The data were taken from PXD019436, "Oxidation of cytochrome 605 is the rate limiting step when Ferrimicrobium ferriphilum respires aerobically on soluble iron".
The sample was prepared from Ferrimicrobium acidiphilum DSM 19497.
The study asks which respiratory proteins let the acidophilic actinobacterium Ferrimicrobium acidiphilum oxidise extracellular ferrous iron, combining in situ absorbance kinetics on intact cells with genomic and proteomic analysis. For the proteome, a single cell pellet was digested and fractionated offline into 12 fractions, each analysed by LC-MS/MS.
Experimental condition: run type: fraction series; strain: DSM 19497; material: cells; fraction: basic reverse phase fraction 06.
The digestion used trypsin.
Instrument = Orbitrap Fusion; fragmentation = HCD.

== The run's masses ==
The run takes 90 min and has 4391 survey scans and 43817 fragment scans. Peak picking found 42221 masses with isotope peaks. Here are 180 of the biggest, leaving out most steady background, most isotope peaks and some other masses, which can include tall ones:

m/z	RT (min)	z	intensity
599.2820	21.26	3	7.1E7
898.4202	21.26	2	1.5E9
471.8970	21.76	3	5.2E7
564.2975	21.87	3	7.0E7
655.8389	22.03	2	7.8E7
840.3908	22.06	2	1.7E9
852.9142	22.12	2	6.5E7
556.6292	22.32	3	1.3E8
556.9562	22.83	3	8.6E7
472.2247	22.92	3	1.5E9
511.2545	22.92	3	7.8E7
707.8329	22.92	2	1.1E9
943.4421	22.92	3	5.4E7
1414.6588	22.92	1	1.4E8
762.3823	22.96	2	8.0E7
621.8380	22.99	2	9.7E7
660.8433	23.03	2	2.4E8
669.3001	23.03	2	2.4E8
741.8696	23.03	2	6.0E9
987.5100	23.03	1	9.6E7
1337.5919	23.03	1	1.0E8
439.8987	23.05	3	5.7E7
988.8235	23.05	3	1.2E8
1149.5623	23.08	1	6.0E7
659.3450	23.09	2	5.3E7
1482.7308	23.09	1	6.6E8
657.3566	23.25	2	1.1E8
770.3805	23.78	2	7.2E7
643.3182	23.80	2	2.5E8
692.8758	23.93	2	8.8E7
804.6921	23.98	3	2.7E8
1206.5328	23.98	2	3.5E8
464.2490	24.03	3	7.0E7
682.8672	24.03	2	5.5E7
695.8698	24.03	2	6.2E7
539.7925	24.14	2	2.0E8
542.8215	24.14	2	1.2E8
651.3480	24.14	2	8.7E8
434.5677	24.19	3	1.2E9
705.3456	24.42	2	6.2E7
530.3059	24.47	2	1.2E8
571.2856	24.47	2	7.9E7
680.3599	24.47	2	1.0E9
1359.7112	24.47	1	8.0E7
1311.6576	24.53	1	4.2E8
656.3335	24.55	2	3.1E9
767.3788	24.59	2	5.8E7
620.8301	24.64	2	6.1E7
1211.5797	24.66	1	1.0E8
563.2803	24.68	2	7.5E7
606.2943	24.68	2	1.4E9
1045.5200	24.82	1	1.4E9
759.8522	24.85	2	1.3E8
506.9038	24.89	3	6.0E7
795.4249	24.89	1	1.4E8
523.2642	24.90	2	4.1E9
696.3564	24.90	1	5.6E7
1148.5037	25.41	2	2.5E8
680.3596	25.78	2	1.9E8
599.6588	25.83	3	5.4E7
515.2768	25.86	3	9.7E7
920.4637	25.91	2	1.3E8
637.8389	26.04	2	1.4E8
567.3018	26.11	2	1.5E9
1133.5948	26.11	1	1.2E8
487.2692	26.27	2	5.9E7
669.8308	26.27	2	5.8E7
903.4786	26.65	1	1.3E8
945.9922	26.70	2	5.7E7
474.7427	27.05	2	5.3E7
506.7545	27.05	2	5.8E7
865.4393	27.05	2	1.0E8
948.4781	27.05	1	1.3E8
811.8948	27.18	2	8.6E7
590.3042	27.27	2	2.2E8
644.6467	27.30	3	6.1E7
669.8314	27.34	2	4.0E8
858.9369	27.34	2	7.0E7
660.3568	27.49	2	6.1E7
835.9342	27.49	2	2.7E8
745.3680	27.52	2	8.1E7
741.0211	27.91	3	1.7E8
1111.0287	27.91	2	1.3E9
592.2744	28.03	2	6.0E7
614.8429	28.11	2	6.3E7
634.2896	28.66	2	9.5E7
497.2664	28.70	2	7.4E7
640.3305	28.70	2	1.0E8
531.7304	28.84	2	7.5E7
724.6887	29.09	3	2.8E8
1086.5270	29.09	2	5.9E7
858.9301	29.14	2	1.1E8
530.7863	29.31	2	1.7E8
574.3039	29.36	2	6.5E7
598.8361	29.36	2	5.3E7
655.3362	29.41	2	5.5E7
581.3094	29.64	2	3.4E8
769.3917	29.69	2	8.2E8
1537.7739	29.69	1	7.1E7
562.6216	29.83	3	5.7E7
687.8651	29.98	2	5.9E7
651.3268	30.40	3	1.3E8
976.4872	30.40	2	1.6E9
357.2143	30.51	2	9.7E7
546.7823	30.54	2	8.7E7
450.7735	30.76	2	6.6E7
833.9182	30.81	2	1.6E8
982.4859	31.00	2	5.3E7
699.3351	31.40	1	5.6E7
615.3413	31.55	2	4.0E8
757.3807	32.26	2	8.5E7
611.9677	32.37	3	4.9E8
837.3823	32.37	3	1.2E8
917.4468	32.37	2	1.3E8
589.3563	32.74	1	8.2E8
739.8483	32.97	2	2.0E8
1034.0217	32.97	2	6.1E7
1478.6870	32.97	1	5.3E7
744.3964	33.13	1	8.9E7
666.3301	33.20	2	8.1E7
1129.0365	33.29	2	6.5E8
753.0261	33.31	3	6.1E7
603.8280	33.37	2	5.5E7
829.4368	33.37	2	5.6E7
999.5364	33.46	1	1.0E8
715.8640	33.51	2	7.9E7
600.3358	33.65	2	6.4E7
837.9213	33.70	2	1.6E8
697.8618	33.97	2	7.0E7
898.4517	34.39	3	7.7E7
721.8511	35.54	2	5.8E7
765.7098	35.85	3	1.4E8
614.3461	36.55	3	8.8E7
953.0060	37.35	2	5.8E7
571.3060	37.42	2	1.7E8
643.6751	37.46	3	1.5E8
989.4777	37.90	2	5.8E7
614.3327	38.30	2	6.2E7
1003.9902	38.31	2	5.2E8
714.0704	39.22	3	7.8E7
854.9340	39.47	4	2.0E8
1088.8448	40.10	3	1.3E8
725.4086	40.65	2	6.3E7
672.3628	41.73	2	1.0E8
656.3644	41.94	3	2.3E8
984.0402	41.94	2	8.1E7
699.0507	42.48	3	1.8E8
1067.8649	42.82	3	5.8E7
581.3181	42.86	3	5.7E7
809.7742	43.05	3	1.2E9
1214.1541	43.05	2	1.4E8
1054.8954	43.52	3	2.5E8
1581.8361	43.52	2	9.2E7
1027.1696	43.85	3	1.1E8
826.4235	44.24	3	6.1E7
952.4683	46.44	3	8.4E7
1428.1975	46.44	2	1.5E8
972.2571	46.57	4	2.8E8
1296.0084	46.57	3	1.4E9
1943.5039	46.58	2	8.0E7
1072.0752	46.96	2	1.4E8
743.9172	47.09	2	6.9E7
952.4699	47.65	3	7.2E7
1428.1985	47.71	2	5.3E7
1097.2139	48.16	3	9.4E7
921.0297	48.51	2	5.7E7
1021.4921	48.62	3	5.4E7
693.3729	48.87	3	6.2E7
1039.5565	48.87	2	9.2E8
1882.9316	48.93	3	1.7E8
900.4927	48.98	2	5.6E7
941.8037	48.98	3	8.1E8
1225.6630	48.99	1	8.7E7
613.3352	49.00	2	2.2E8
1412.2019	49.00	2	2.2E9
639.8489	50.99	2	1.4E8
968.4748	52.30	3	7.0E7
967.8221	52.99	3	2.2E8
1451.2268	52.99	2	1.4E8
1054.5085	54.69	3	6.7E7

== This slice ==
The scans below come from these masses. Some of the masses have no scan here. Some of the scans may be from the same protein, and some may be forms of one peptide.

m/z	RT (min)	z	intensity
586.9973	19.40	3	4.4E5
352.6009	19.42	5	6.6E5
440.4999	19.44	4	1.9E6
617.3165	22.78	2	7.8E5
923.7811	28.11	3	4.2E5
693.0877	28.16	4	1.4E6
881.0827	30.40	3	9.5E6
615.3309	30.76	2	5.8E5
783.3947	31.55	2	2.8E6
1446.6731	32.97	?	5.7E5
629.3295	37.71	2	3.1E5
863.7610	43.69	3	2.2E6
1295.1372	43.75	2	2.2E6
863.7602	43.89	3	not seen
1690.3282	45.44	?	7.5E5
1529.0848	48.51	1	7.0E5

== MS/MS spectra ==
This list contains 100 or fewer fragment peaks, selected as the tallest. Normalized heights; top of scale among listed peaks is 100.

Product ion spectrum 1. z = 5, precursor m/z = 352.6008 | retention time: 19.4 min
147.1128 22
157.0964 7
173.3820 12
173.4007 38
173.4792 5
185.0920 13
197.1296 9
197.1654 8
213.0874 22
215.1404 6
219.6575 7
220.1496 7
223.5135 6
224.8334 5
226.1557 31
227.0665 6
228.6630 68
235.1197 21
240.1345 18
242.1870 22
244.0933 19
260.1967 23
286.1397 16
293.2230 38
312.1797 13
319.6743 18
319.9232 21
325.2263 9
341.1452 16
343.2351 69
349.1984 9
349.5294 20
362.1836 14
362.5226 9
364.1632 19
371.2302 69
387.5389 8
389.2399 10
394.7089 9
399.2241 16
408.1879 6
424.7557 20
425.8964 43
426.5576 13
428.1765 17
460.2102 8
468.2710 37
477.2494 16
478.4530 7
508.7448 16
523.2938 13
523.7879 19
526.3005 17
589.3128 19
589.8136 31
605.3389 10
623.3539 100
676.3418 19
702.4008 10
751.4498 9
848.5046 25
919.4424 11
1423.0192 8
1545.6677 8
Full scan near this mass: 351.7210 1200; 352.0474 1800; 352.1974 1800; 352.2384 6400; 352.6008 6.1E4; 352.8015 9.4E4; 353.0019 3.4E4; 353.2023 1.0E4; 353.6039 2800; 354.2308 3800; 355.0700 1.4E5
Assignment: LKELPDQSPKPHEIK, 99%
From: Quinone oxidoreductase 1 (qorA, A0A0D8FQQ3)
Explained peaks:
147.1128 → y1
157.0964 → int. SP-CO
185.0920 → int. SP
213.0874 → int. PD
226.1557 → int. PK
235.1197 → int. PH
242.1870 → b2
244.0933 → int. DQ
260.1967 → y2
312.1797 → y5^2+
341.1452 → int. PDQ
343.2351 → a3
349.1984 → precursor-NH3^5+
364.1632 → int. PHE
371.2302 → b3
389.2399 → y3
424.7557 → y7^2+
425.8964 → y11^3+
428.1765 → int. PDQS
468.2710 → y8^2+
477.2494 → int. PHEI
523.2938 → y9-H2O^2+
523.7879 → y9-NH3^2+
526.3005 → y4
589.3128 → int. PKPHE
589.8136 → y10^2+
605.3389 → y5-H2O
623.3539 → y5
702.4008 → int. PKPHEI
751.4498 → y6
848.5046 → y7

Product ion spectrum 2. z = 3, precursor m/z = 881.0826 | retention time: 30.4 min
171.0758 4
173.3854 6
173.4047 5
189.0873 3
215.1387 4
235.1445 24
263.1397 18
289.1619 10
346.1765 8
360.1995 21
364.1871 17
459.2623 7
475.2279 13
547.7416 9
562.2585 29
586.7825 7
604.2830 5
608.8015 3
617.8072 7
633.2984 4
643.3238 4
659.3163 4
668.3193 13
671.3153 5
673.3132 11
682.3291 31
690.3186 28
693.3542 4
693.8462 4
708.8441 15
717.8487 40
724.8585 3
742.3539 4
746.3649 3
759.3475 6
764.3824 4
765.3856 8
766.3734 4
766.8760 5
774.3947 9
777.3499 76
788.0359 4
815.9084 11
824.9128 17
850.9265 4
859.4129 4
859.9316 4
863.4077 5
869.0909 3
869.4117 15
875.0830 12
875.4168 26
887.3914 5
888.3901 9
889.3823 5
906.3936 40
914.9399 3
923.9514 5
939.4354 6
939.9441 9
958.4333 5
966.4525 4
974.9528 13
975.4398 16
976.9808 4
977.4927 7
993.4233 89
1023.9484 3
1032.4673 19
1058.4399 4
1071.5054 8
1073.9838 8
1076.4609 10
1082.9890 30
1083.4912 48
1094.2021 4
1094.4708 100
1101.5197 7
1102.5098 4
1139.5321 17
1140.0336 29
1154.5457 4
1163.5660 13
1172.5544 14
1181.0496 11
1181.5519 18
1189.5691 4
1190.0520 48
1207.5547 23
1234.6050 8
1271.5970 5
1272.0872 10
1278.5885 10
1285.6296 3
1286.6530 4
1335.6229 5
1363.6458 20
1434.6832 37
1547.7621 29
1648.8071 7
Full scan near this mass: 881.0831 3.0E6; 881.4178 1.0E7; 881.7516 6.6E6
Assignment: VYTLTDAGRGEAEALTSESQSDAGGR, 99%
From: Transcriptional regulator YqjI (yqjI, A0A0D8FT50)
Explained peaks:
171.0758 → int. TS-H2O
189.0873 → int. TS
215.1387 → int. TL
235.1445 → a2
263.1397 → b2
289.1619 → y3
346.1765 → b3-H2O
360.1995 → y4
364.1871 → b3
459.2623 → b4-H2O
475.2279 → y5
547.7416 → y11^2+
562.2585 → y6
604.2830 → y12^2+
608.8015 → b12-H2O^2+
617.8072 → b12^2+
682.3291 → b13^2+
690.3186 → y7
693.3542 → b6
708.8441 → b14-H2O^2+
717.8487 → b14^2+
746.3649 → b7-H2O
759.3475 → y8-H2O
764.3824 → b7
765.3856 → b15-H2O^2+
774.3947 → b15^2+
777.3499 → y8
815.9084 → b16-H2O^2+
824.9128 → b16^2+
875.0830 → precursor-H2O^3+
875.4168 → precursor-NH3^3+
888.3901 → y9-H2O
906.3936 → y9
923.9514 → b18-H2O^2+
939.4354 → y19^2+
939.9441 → y19^2+ 13C
974.9528 → y20^2+
993.4233 → y10
1023.9484 → y21-NH3^2+
1032.4673 → y21^2+
1073.9838 → y22-H2O^2+
1076.4609 → y11-H2O
1082.9890 → y22^2+
1083.4912 → y22^2+ 13C
1094.4708 → y11
1139.5321 → y23^2+
1140.0336 → y23^2+ 13C
1163.5660 → b11
1181.0496 → y24-H2O^2+
1181.5519 → y24-NH3^2+
1190.0520 → y24^2+
1207.5547 → y12
1234.6050 → b12
1271.5970 → y25^2+
1278.5885 → y13
1363.6458 → b13
1434.6832 → b14
1547.7621 → b15
1648.8071 → b16

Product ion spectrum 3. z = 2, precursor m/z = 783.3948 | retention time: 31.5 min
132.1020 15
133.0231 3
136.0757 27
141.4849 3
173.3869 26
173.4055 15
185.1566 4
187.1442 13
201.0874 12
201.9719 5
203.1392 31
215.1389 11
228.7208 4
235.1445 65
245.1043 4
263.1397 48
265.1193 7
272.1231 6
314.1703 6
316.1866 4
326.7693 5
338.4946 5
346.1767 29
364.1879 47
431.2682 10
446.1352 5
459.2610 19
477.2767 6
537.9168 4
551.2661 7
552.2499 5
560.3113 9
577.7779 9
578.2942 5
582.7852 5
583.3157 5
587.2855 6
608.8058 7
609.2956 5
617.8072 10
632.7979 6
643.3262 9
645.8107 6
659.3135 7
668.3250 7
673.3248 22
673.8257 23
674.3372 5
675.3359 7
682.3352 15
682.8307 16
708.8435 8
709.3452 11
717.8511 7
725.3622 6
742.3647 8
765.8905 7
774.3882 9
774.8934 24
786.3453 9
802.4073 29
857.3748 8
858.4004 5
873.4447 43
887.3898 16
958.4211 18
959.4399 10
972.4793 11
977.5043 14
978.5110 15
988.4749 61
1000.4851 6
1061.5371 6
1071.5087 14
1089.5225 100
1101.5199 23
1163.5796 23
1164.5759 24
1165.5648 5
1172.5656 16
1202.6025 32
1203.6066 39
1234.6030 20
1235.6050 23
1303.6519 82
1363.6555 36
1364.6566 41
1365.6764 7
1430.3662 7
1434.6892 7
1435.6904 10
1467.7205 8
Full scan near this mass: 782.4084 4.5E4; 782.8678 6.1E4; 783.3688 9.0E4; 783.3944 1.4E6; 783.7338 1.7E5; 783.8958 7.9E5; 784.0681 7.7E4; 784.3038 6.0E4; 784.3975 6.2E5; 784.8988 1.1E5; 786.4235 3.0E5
Relative to scan 2, the neutral mass is about 1075.45 Da lighter. Shared peaks include that scan's b3, b11, b12, b12^2+, b13, b13^2+, b14 and b14^2+. Moved by the same mass: that scan's y12 to 132.1020 (y1 here), y13 to 203.1392 (y2 here).
Assignment: VYTLTDAGRGEAEAL, 99%
From: Transcriptional regulator YqjI (yqjI, A0A0D8FT50)
Explained peaks:
132.1020 → y1
136.0757 → immonium Y
187.1442 → int. TL-CO
201.0874 → int. EA
203.1392 → y2
215.1389 → int. TL
235.1445 → a2
263.1397 → b2
265.1193 → int. YT
272.1231 → int. AEA
314.1703 → y3-H2O
316.1866 → int. TLT
346.1767 → b3-H2O
364.1879 → b3
459.2610 → b4-H2O
477.2767 → b4
560.3113 → b5-H2O
608.8058 → b12-H2O^2+
609.2956 → b12-NH3^2+
617.8072 → b12^2+
643.3262 → y13-H2O^2+
673.3248 → b13-H2O^2+
673.8257 → b13-NH3^2+
675.3359 → b6-H2O
682.3352 → b13^2+
682.8307 → b13^2+ 13C
708.8435 → b14-H2O^2+
709.3452 → b14-H2O^2+ 13C
717.8511 → b14^2+
774.3882 → precursor-H2O^2+
802.4073 → y8
873.4447 → y9
977.5043 → b9
978.5110 → b9 13C
988.4749 → y10
1071.5087 → y11-H2O
1089.5225 → y11
1163.5796 → b11
1164.5759 → b11 13C
1202.6025 → y12
1203.6066 → y12 13C
1234.6030 → b12
1235.6050 → b12 13C
1303.6519 → y13
1363.6555 → b13
1364.6566 → b13 13C
1434.6892 → b14
1435.6904 → b14 13C

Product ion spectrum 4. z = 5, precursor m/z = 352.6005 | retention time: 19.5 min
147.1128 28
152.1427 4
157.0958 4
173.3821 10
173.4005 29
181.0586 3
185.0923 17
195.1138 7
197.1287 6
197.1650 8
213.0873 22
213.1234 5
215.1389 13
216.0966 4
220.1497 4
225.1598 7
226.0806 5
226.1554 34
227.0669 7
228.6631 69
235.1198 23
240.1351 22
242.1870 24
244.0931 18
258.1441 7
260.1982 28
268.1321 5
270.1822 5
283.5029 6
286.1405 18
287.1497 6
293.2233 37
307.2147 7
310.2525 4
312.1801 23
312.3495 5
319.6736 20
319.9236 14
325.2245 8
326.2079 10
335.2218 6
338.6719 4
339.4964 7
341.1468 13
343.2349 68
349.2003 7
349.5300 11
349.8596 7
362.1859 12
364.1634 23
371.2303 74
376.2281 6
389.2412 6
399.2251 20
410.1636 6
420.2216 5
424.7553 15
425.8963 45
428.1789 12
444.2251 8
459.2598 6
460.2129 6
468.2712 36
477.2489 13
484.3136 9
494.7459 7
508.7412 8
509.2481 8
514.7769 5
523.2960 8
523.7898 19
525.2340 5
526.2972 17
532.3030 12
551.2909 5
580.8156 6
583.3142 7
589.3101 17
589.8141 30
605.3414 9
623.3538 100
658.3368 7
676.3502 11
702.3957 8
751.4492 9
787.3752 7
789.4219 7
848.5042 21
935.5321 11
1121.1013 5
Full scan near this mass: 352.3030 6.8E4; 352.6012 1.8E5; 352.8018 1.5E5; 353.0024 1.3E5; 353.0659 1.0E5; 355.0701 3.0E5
Same precursor as scan 1 and at about the same time. Shared peaks include that scan's y5, y5^2+, y6, y7, y7^2+, y8^2+, y10^2+ and y11^3+.
Assignment: LKELPDQSPKPHEIK, 99%
From: Quinone oxidoreductase 1 (qorA, A0A0D8FQQ3)
Explained peaks:
147.1128 → y1
185.0923 → int. SP
213.0873 → int. PD
216.0966 → int. QS
225.1598 → b2-NH3
226.1554 → int. PK
235.1198 → int. PH
240.1351 → int. KE-H2O
242.1870 → b2
244.0931 → int. DQ
258.1441 → int. KE
260.1982 → y2
283.5029 → y7^3+
312.1801 → y5^2+
341.1468 → int. PDQ
343.2349 → a3
349.2003 → precursor-NH3^5+
364.1634 → int. PHE
371.2303 → b3
376.2281 → y6^2+
389.2412 → y3
424.7553 → y7^2+
425.8963 → y11^3+
428.1789 → int. PDQS
468.2712 → y8^2+
477.2489 → int. PHEI
484.3136 → b4
523.2960 → y9-H2O^2+
523.7898 → y9-NH3^2+
525.2340 → int. PDQSP
526.2972 → y4
532.3030 → y9^2+
589.3101 → int. PKPHE
589.8141 → y10^2+
605.3414 → y5-H2O
623.3538 → y5
702.3957 → int. PKPHEI
751.4492 → y6
848.5042 → y7
935.5321 → y8

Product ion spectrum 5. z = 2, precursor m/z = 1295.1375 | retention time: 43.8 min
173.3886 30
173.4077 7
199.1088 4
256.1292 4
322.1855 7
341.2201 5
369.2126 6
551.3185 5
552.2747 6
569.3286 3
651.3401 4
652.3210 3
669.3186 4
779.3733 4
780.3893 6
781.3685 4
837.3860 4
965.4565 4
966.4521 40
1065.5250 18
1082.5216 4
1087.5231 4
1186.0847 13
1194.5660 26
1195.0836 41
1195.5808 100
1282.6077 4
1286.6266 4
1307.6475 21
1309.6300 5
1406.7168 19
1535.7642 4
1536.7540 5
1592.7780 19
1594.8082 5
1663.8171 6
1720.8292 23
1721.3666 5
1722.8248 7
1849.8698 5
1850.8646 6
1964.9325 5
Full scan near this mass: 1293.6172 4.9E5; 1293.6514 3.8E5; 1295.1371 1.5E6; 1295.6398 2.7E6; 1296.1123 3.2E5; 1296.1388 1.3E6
Assignment: SLPTGIGNEGAGEVIEVGEEVTEFR, 99%
From: Quinone oxidoreductase 1 (qorA, A0A0D8FQQ3)
Explained peaks:
199.1088 → int. PT
256.1292 → int. PTG
322.1855 → y2
369.2126 → int. LPTG
551.3185 → b6-H2O
552.2747 → y4
569.3286 → b6
651.3401 → y5
780.3893 → y6
966.4521 → y8
1065.5250 → y9
1087.5231 → y21-NH3^2+
1186.0847 → y23-H2O^2+
1194.5660 → y10
1195.0836 → y23^2+
1195.5808 → y23^2+ 13C
1282.6077 → b14
1286.6266 → precursor-NH3^2+
1307.6475 → y11
1406.7168 → y12
1535.7642 → y13
1592.7780 → y14
1663.8171 → y15
1720.8292 → y16
1849.8698 → y17
1850.8646 → y17 13C

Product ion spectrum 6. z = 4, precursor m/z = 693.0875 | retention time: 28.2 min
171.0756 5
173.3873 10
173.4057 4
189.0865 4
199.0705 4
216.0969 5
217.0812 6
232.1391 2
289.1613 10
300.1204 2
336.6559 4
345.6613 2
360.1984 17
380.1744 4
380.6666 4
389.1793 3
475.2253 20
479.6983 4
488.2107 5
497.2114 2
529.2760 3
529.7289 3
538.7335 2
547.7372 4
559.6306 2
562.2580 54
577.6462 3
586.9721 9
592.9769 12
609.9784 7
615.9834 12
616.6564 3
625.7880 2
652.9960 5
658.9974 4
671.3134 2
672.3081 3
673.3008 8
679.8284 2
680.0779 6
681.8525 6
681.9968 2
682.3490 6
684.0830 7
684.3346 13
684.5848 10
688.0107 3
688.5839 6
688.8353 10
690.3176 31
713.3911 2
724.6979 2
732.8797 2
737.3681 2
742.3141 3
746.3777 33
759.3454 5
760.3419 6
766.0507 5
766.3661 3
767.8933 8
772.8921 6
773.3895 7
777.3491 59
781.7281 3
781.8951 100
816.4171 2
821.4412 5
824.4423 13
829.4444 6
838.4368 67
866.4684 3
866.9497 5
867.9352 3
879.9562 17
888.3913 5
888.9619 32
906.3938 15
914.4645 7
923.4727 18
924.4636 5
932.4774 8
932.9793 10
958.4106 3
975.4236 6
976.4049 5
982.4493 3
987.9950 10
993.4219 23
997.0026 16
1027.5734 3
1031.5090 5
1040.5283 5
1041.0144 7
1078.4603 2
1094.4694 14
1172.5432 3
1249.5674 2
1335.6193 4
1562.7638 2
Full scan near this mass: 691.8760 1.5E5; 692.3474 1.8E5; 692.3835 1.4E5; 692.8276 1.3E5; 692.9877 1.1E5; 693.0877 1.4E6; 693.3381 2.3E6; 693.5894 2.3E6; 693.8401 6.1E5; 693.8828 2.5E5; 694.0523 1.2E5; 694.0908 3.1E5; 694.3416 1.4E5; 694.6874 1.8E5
Against scan 2, the neutral mass is about 128.09 Da heavier. The peaks in common include that scan's y5, y6, y7, y8, y9, y10, y11 and y11^2+. Moved by the same mass, divided by the ion's charge: scan 2's b6 to 821.4412 (b7 here), b12^2+ to 681.8525 (b13^2+ here), b13^2+ to 746.3777 (b14^2+ here), b14 to 1562.7638 (b15 here), b14^2+ to 781.8951 (b15^2+ here).
Assignment: KVYTLTDAGRGEAEALTSESQSDAGGR, 99%
From: Transcriptional regulator YqjI (yqjI, A0A0D8FT50)
Explained peaks:
171.0756 → int. TS-H2O
189.0865 → int. TS
199.0705 → int. TD-H2O
216.0969 → int. SQ
217.0812 → int. TD
232.1391 → y2
289.1613 → y3
336.6559 → y7-H2O^2+
345.6613 → y7^2+
360.1984 → y4
380.1744 → y8-H2O^2+
380.6666 → y8-NH3^2+
389.1793 → y8^2+
475.2253 → y5
488.2107 → y10-H2O^2+
497.2114 → y10^2+
538.7335 → y11-H2O^2+
547.7372 → y11^2+
562.2580 → y6
592.9769 → b17^3+
672.3081 → y7-H2O
673.3008 → y7-NH3
681.8525 → b13^2+
682.3490 → b13^2+ 13C
688.5839 → precursor-H2O^4+
688.8353 → precursor-NH3^4+
690.3176 → y7
737.3681 → b14-H2O^2+
746.3777 → b14^2+
759.3454 → y8-H2O
772.8921 → b15-H2O^2+
773.3895 → b15-NH3^2+
777.3491 → y8
781.8951 → b15^2+
821.4412 → b7
838.4368 → b16^2+
879.9562 → b17-H2O^2+
888.3913 → y9-H2O
888.9619 → b17^2+
906.3938 → y9
923.4727 → b18-H2O^2+
932.4774 → b18^2+
932.9793 → b18^2+ 13C
975.4236 → y10-H2O
976.4049 → y10-NH3
987.9950 → b19-H2O^2+
993.4219 → y10
997.0026 → b19^2+
1031.5090 → b20-H2O^2+
1040.5283 → b20^2+
1094.4694 → y11
1562.7638 → b15

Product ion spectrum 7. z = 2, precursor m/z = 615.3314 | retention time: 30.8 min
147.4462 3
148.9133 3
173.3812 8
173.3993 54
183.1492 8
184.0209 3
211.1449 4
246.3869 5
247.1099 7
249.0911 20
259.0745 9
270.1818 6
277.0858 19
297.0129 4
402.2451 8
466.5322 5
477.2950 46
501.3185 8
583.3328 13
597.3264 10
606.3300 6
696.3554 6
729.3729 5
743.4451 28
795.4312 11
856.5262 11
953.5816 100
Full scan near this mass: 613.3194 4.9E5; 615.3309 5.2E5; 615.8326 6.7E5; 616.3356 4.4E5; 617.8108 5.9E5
Assignment: M(+15.99)EPIELVVQR, 99%
From: GtrA-like protein (FEAC_03070, A0A0D8FXJ6)
Explained peaks:
183.1492 → int. PI-CO
211.1449 → int. PI
249.0911 → a2
259.0745 → b2-H2O
277.0858 → b2
402.2451 → y3
477.2950 → y8^2+
501.3185 → y4
583.3328 → precursor-CH4SO^2+
606.3300 → precursor-H2O^2+
743.4451 → y6
856.5262 → y7
953.5816 → y8

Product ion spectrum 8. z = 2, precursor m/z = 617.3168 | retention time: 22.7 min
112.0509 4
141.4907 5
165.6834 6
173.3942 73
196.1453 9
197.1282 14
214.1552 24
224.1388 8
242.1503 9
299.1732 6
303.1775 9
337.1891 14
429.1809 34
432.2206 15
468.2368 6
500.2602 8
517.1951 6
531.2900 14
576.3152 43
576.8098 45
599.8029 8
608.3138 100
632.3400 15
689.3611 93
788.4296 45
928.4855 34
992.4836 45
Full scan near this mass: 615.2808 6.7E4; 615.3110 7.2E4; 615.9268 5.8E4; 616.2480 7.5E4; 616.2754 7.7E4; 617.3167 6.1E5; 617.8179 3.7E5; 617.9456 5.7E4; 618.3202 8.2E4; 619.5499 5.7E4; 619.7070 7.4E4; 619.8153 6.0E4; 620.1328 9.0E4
Assignment: QLGM(+15.99)VGTVEQR, 99%
From: Transcriptional regulator YqjI (yqjI, A0A0D8FT50)
Explained peaks:
214.1552 → a2
224.1388 → b2-H2O
242.1503 → b2
299.1732 → b3
303.1775 → y2
429.1809 → b4-NH3
432.2206 → y3
468.2368 → y8^2+
531.2900 → y4
608.3138 → precursor-H2O^2+
632.3400 → y5
689.3611 → y6
788.4296 → y7
928.4855 → y9-CH4SO
992.4836 → y9

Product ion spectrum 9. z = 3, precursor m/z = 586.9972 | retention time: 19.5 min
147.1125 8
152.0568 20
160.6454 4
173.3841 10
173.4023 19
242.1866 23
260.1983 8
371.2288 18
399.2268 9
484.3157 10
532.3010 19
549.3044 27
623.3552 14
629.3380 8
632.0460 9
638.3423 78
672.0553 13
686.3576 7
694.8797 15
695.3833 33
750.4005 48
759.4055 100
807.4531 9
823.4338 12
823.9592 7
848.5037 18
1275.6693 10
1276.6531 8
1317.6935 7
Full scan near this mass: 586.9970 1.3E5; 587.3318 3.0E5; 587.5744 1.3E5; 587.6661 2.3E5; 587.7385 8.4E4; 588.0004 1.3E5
The same neutral mass as scan 1, at another charge and at about the same time. Shared peaks include scan 1's b2, b3, y1, y2, y5 and y7.
Assignment: LKELPDQSPKPHEIK, 99%
From: Quinone oxidoreductase 1 (qorA, A0A0D8FQQ3)
Explained peaks:
147.1125 → y1
242.1866 → b2
260.1983 → y2
371.2288 → b3
484.3157 → b4
532.3010 → y9^2+
549.3044 → y14^3+
623.3552 → y5
629.3380 → y11-H2O^2+
638.3423 → y11^2+
694.8797 → y12^2+
750.4005 → b13^2+
759.4055 → y13^2+
848.5037 → y7
1275.6693 → y11

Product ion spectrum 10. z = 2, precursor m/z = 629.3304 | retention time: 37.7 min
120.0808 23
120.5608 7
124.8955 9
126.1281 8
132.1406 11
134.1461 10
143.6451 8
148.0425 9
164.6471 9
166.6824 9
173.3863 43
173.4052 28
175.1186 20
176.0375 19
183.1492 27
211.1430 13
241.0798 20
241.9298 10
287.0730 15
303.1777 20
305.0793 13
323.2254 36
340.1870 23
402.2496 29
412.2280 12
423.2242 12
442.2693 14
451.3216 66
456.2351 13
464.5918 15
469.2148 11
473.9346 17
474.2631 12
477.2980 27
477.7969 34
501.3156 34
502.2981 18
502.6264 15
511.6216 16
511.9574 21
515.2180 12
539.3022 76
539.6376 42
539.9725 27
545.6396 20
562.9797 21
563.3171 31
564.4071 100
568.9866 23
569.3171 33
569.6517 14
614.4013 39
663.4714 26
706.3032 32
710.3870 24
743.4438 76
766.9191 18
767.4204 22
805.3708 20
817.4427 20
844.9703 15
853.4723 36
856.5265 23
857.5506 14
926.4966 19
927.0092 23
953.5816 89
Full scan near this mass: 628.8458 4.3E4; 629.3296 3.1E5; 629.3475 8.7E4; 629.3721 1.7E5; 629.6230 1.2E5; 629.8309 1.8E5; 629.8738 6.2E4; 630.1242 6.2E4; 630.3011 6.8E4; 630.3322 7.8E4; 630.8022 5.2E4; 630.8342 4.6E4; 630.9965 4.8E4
Against scan 7, this peptide measures about 28.00 Da heavier. Shared peaks include that scan's y3, y4, y6, y7, y8 and y8^2+. Moved by the same mass: that scan's b2 to 305.0793.
Assignment: (+27.99)-M(+15.99)EPIELVVQR, 85%
From: GtrA-like protein (FEAC_03070, A0A0D8FXJ6)
Explained peaks:
148.0425 → a1
175.1186 → y1
176.0375 → b1
287.0730 → b2-H2O
303.1777 → y2
305.0793 → b2
340.1870 → int. EPI
402.2496 → y3
477.2980 → y8^2+
501.3156 → y4
515.2180 → b4
614.4013 → y5
743.4438 → y6
856.5265 → y7
953.5816 → y8

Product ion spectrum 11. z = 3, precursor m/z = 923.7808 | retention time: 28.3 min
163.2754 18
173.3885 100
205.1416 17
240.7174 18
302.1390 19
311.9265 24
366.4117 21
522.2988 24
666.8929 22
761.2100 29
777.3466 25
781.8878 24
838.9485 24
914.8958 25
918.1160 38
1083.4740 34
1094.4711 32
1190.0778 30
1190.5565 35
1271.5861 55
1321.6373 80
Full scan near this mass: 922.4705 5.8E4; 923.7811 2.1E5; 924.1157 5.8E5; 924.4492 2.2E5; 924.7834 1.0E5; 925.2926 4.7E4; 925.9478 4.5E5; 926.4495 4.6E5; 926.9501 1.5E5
Same neutral mass as scan 6, at another charge and at about the same time. Recurring here: that scan's b15^2+, y8 and y11.
Assignment: KVYTLTDAGRGEAEALTSESQSDAGGR, 60%
From: Transcriptional regulator YqjI (yqjI, A0A0D8FT50), if the peptide is right
Explained peaks:
777.3466 → y8
781.8878 → b15^2+
918.1160 → precursor-NH3^3+
1094.4711 → y11
1271.5861 → y25^2+

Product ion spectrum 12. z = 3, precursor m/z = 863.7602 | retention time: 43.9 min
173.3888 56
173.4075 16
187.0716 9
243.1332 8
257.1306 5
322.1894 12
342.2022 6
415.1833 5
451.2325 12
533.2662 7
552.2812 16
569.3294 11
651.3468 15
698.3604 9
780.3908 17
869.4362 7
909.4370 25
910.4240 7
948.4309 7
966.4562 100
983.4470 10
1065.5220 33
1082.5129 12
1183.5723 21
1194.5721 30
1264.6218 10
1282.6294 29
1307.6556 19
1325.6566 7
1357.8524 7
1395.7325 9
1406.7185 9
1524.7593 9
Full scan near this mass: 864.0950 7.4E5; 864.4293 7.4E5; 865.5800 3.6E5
The same neutral mass as scan 5, at another charge and at about the same time. The peaks in common include that scan's y4, y5, y6, y8, y9, y10, y11 and y12.
Assignment: SLPTGIGNEGAGEVIEVGEEVTEFR, 99%
From: Quinone oxidoreductase 1 (qorA, A0A0D8FQQ3)
Explained peaks:
187.0716 → int. EG
243.1332 → int. IE
322.1894 → y2
342.2022 → int. EVI
415.1833 → int. EVGE
451.2325 → y3
533.2662 → y9^2+
552.2812 → y4
569.3294 → b6
651.3468 → y5
780.3908 → y6
869.4362 → b9
909.4370 → y7
948.4309 → y8-H2O
966.4562 → y8
1065.5220 → y9
1183.5723 → b13
1194.5721 → y10
1264.6218 → b14-H2O
1282.6294 → b14
1307.6556 → y11
1395.7325 → b15
1406.7185 → y12
1524.7593 → b16

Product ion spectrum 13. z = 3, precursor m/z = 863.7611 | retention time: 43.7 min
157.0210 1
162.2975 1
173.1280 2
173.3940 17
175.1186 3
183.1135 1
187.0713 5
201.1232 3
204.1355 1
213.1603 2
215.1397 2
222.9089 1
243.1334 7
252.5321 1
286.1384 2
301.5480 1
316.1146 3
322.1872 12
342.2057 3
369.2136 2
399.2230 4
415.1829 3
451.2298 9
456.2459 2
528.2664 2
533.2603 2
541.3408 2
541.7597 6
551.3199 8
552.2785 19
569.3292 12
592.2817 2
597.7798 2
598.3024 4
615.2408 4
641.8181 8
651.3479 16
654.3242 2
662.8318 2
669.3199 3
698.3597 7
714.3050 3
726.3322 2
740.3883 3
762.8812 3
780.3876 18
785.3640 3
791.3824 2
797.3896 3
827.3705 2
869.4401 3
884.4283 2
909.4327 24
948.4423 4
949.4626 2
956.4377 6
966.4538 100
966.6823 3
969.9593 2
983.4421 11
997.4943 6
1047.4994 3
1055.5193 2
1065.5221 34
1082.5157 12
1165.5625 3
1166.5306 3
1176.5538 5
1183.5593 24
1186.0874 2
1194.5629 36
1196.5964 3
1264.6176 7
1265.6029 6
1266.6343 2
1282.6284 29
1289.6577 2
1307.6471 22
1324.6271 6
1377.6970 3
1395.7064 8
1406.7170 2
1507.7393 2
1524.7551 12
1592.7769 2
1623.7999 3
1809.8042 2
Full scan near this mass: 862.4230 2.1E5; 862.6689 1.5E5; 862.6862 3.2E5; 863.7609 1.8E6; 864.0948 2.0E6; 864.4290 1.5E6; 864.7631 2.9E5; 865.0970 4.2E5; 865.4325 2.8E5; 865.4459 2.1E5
The same neutral mass as scan 5, in a different charge state and at about the same time. The peaks in common include scan 5's y5, y6, y8, y9, y10, y11, y12 and y14.
Assignment: SLPTGIGNEGAGEVIEVGEEVTEFR, 99%
From: Quinone oxidoreductase 1 (qorA, A0A0D8FQQ3)
Explained peaks:
173.1280 → a2
175.1186 → y1
183.1135 → b2-H2O
187.0713 → int. EG
201.1232 → b2
213.1603 → int. VI
215.1397 → int. IE-CO
243.1334 → int. IE
286.1384 → int. GEV
316.1146 → int. GEE
322.1872 → y2
369.2136 → int. LPTG
399.2230 → b4
415.1829 → int. EVGE
451.2298 → y3
456.2459 → b5
533.2603 → y9^2+
551.3199 → b6-H2O
552.2785 → y4
569.3292 → b6
597.7798 → y10^2+
651.3479 → y5
654.3242 → y11^2+
740.3883 → b8
780.3876 → y6
869.4401 → b9
909.4327 → y7
948.4423 → y8-H2O
966.4538 → y8
997.4943 → b11
1047.4994 → y9-H2O
1065.5221 → y9
1166.5306 → b13-NH3
1176.5538 → y10-H2O
1183.5593 → b13
1194.5629 → y10
1264.6176 → b14-H2O
1265.6029 → b14-NH3
1282.6284 → b14
1307.6471 → y11
1377.6970 → b15-H2O
1395.7064 → b15
1406.7170 → y12
1507.7393 → b16-NH3
1524.7551 → b16
1592.7769 → y14

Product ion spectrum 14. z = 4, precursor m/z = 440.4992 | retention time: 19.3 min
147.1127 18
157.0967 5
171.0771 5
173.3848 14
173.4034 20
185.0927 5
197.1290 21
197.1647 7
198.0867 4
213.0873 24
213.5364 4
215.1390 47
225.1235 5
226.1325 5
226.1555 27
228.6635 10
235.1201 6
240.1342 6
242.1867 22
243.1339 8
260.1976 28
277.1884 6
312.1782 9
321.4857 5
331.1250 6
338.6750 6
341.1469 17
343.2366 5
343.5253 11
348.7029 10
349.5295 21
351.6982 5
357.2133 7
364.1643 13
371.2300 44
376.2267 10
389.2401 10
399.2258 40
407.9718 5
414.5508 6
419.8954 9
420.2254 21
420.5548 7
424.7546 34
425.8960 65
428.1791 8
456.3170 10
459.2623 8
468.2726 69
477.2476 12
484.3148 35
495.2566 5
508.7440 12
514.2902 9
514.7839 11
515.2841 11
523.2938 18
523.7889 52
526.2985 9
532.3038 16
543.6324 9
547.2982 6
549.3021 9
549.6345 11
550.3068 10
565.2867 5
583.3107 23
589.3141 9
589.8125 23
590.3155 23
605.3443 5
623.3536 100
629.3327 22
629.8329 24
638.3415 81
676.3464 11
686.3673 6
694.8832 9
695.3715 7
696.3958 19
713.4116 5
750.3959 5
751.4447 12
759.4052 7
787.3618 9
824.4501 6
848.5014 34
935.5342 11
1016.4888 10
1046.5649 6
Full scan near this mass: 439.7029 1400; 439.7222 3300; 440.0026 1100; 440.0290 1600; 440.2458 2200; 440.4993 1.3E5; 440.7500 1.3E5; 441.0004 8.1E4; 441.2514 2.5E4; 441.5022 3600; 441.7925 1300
Same neutral mass as scan 1, in a different charge state and at about the same time. Recurring here: that scan's y5, y5^2+, y6, y7, y7^2+, y8^2+, y10^2+ and y11^3+.
Assignment: LKELPDQSPKPHEIK, 99%
From: Quinone oxidoreductase 1 (qorA, A0A0D8FQQ3)
Explained peaks:
147.1127 → y1
157.0967 → int. SP-CO
185.0927 → int. SP
213.0873 → int. PD
215.1390 → int. EL-CO
225.1235 → int. EL-H2O
226.1555 → int. PK
235.1201 → int. PH
242.1867 → b2
243.1339 → int. EL
260.1976 → y2
312.1782 → y5^2+
331.1250 → int. DQS
341.1469 → int. PDQ
343.2366 → a3
348.7029 → b6^2+
364.1643 → int. PHE
371.2300 → b3
376.2267 → y6^2+
389.2401 → y3
424.7546 → y7^2+
425.8960 → y11^3+
428.1791 → int. PDQS
456.3170 → a4
459.2623 → y8-H2O^2+
468.2726 → y8^2+
477.2476 → int. PHEI
484.3148 → b4
523.2938 → y9-H2O^2+
523.7889 → y9-NH3^2+
526.2985 → y4
532.3038 → y9^2+
549.3021 → y14^3+
549.6345 → y14^3+ 13C
589.3141 → int. PKPHE
589.8125 → y10^2+
590.3155 → y10^2+ 13C
605.3443 → y5-H2O
623.3536 → y5
629.3327 → y11-H2O^2+
629.8329 → y11-NH3^2+
638.3415 → y11^2+
686.3673 → y12-NH3^2+
694.8832 → y12^2+
696.3958 → b6
750.3959 → b13^2+
751.4447 → y6
759.4052 → y13^2+
824.4501 → b7
848.5014 → y7
935.5342 → y8
1046.5649 → y9-NH3

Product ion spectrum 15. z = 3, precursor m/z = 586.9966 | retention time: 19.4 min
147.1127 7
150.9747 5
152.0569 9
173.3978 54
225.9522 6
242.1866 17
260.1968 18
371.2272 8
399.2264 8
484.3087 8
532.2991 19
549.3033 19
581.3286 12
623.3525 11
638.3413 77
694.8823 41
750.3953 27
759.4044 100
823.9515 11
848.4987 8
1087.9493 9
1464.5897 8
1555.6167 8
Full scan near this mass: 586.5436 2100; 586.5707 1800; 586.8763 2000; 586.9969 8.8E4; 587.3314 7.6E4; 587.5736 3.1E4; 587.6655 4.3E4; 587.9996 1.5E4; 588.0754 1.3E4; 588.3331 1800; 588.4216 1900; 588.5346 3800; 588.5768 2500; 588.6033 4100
The same neutral mass as scan 14, at another charge and at about the same time. Recurring here: that scan's y2, y5, y7, y9^2+, y11^2+, y12^2+, y13^2+ and y14^3+.
Assignment: LKELPDQSPKPHEIK, 99%
From: Quinone oxidoreductase 1 (qorA, A0A0D8FQQ3)
Explained peaks:
147.1127 → y1
242.1866 → b2
260.1968 → y2
371.2272 → b3
484.3087 → b4
532.2991 → y9^2+
549.3033 → y14^3+
581.3286 → precursor-NH3^3+
623.3525 → y5
638.3413 → y11^2+
694.8823 → y12^2+
750.3953 → b13^2+
759.4044 → y13^2+
848.4987 → y7

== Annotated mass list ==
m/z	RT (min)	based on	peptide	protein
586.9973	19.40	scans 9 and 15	LKELPDQSPKPHEIK	qorA
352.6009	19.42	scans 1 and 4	LKELPDQSPKPHEIK	qorA
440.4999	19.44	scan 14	LKELPDQSPKPHEIK	qorA
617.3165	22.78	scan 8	QLGM(+15.99)VGTVEQR	yqjI
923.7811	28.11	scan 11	KVYTLTDAGRGEAEALTSESQSDAGGR (uncertain)	yqjI, if the peptide is right
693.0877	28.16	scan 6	KVYTLTDAGRGEAEALTSESQSDAGGR	yqjI
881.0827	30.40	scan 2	VYTLTDAGRGEAEALTSESQSDAGGR	yqjI
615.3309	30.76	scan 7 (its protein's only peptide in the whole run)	M(+15.99)EPIELVVQR	GtrA-like protein (A0A0D8FXJ6) (rests on one peptide)
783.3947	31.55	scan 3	VYTLTDAGRGEAEAL	yqjI
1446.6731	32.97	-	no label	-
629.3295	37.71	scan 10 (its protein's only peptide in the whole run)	(+27.99)-M(+15.99)EPIELVVQR	GtrA-like protein (A0A0D8FXJ6) (rests on one peptide)
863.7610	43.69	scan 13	SLPTGIGNEGAGEVIEVGEEVTEFR	qorA
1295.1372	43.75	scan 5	SLPTGIGNEGAGEVIEVGEEVTEFR	qorA
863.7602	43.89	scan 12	SLPTGIGNEGAGEVIEVGEEVTEFR	qorA
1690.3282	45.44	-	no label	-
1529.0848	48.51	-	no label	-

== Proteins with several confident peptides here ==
- Scans 1, 4, 5, 9, 12, 13, 14 and 15: 2 peptides of Quinone oxidoreductase 1 (qorA, A0A0D8FQQ3). These scans cover residues 17-31 and 54-78 of its 318 residues.
- Scans 2, 3, 6 and 8: 4 peptides of Transcriptional regulator YqjI (yqjI, A0A0D8FT50). These scans cover residues 112-138 and 155-165 of its 192 residues. Scan 11 may belong here too.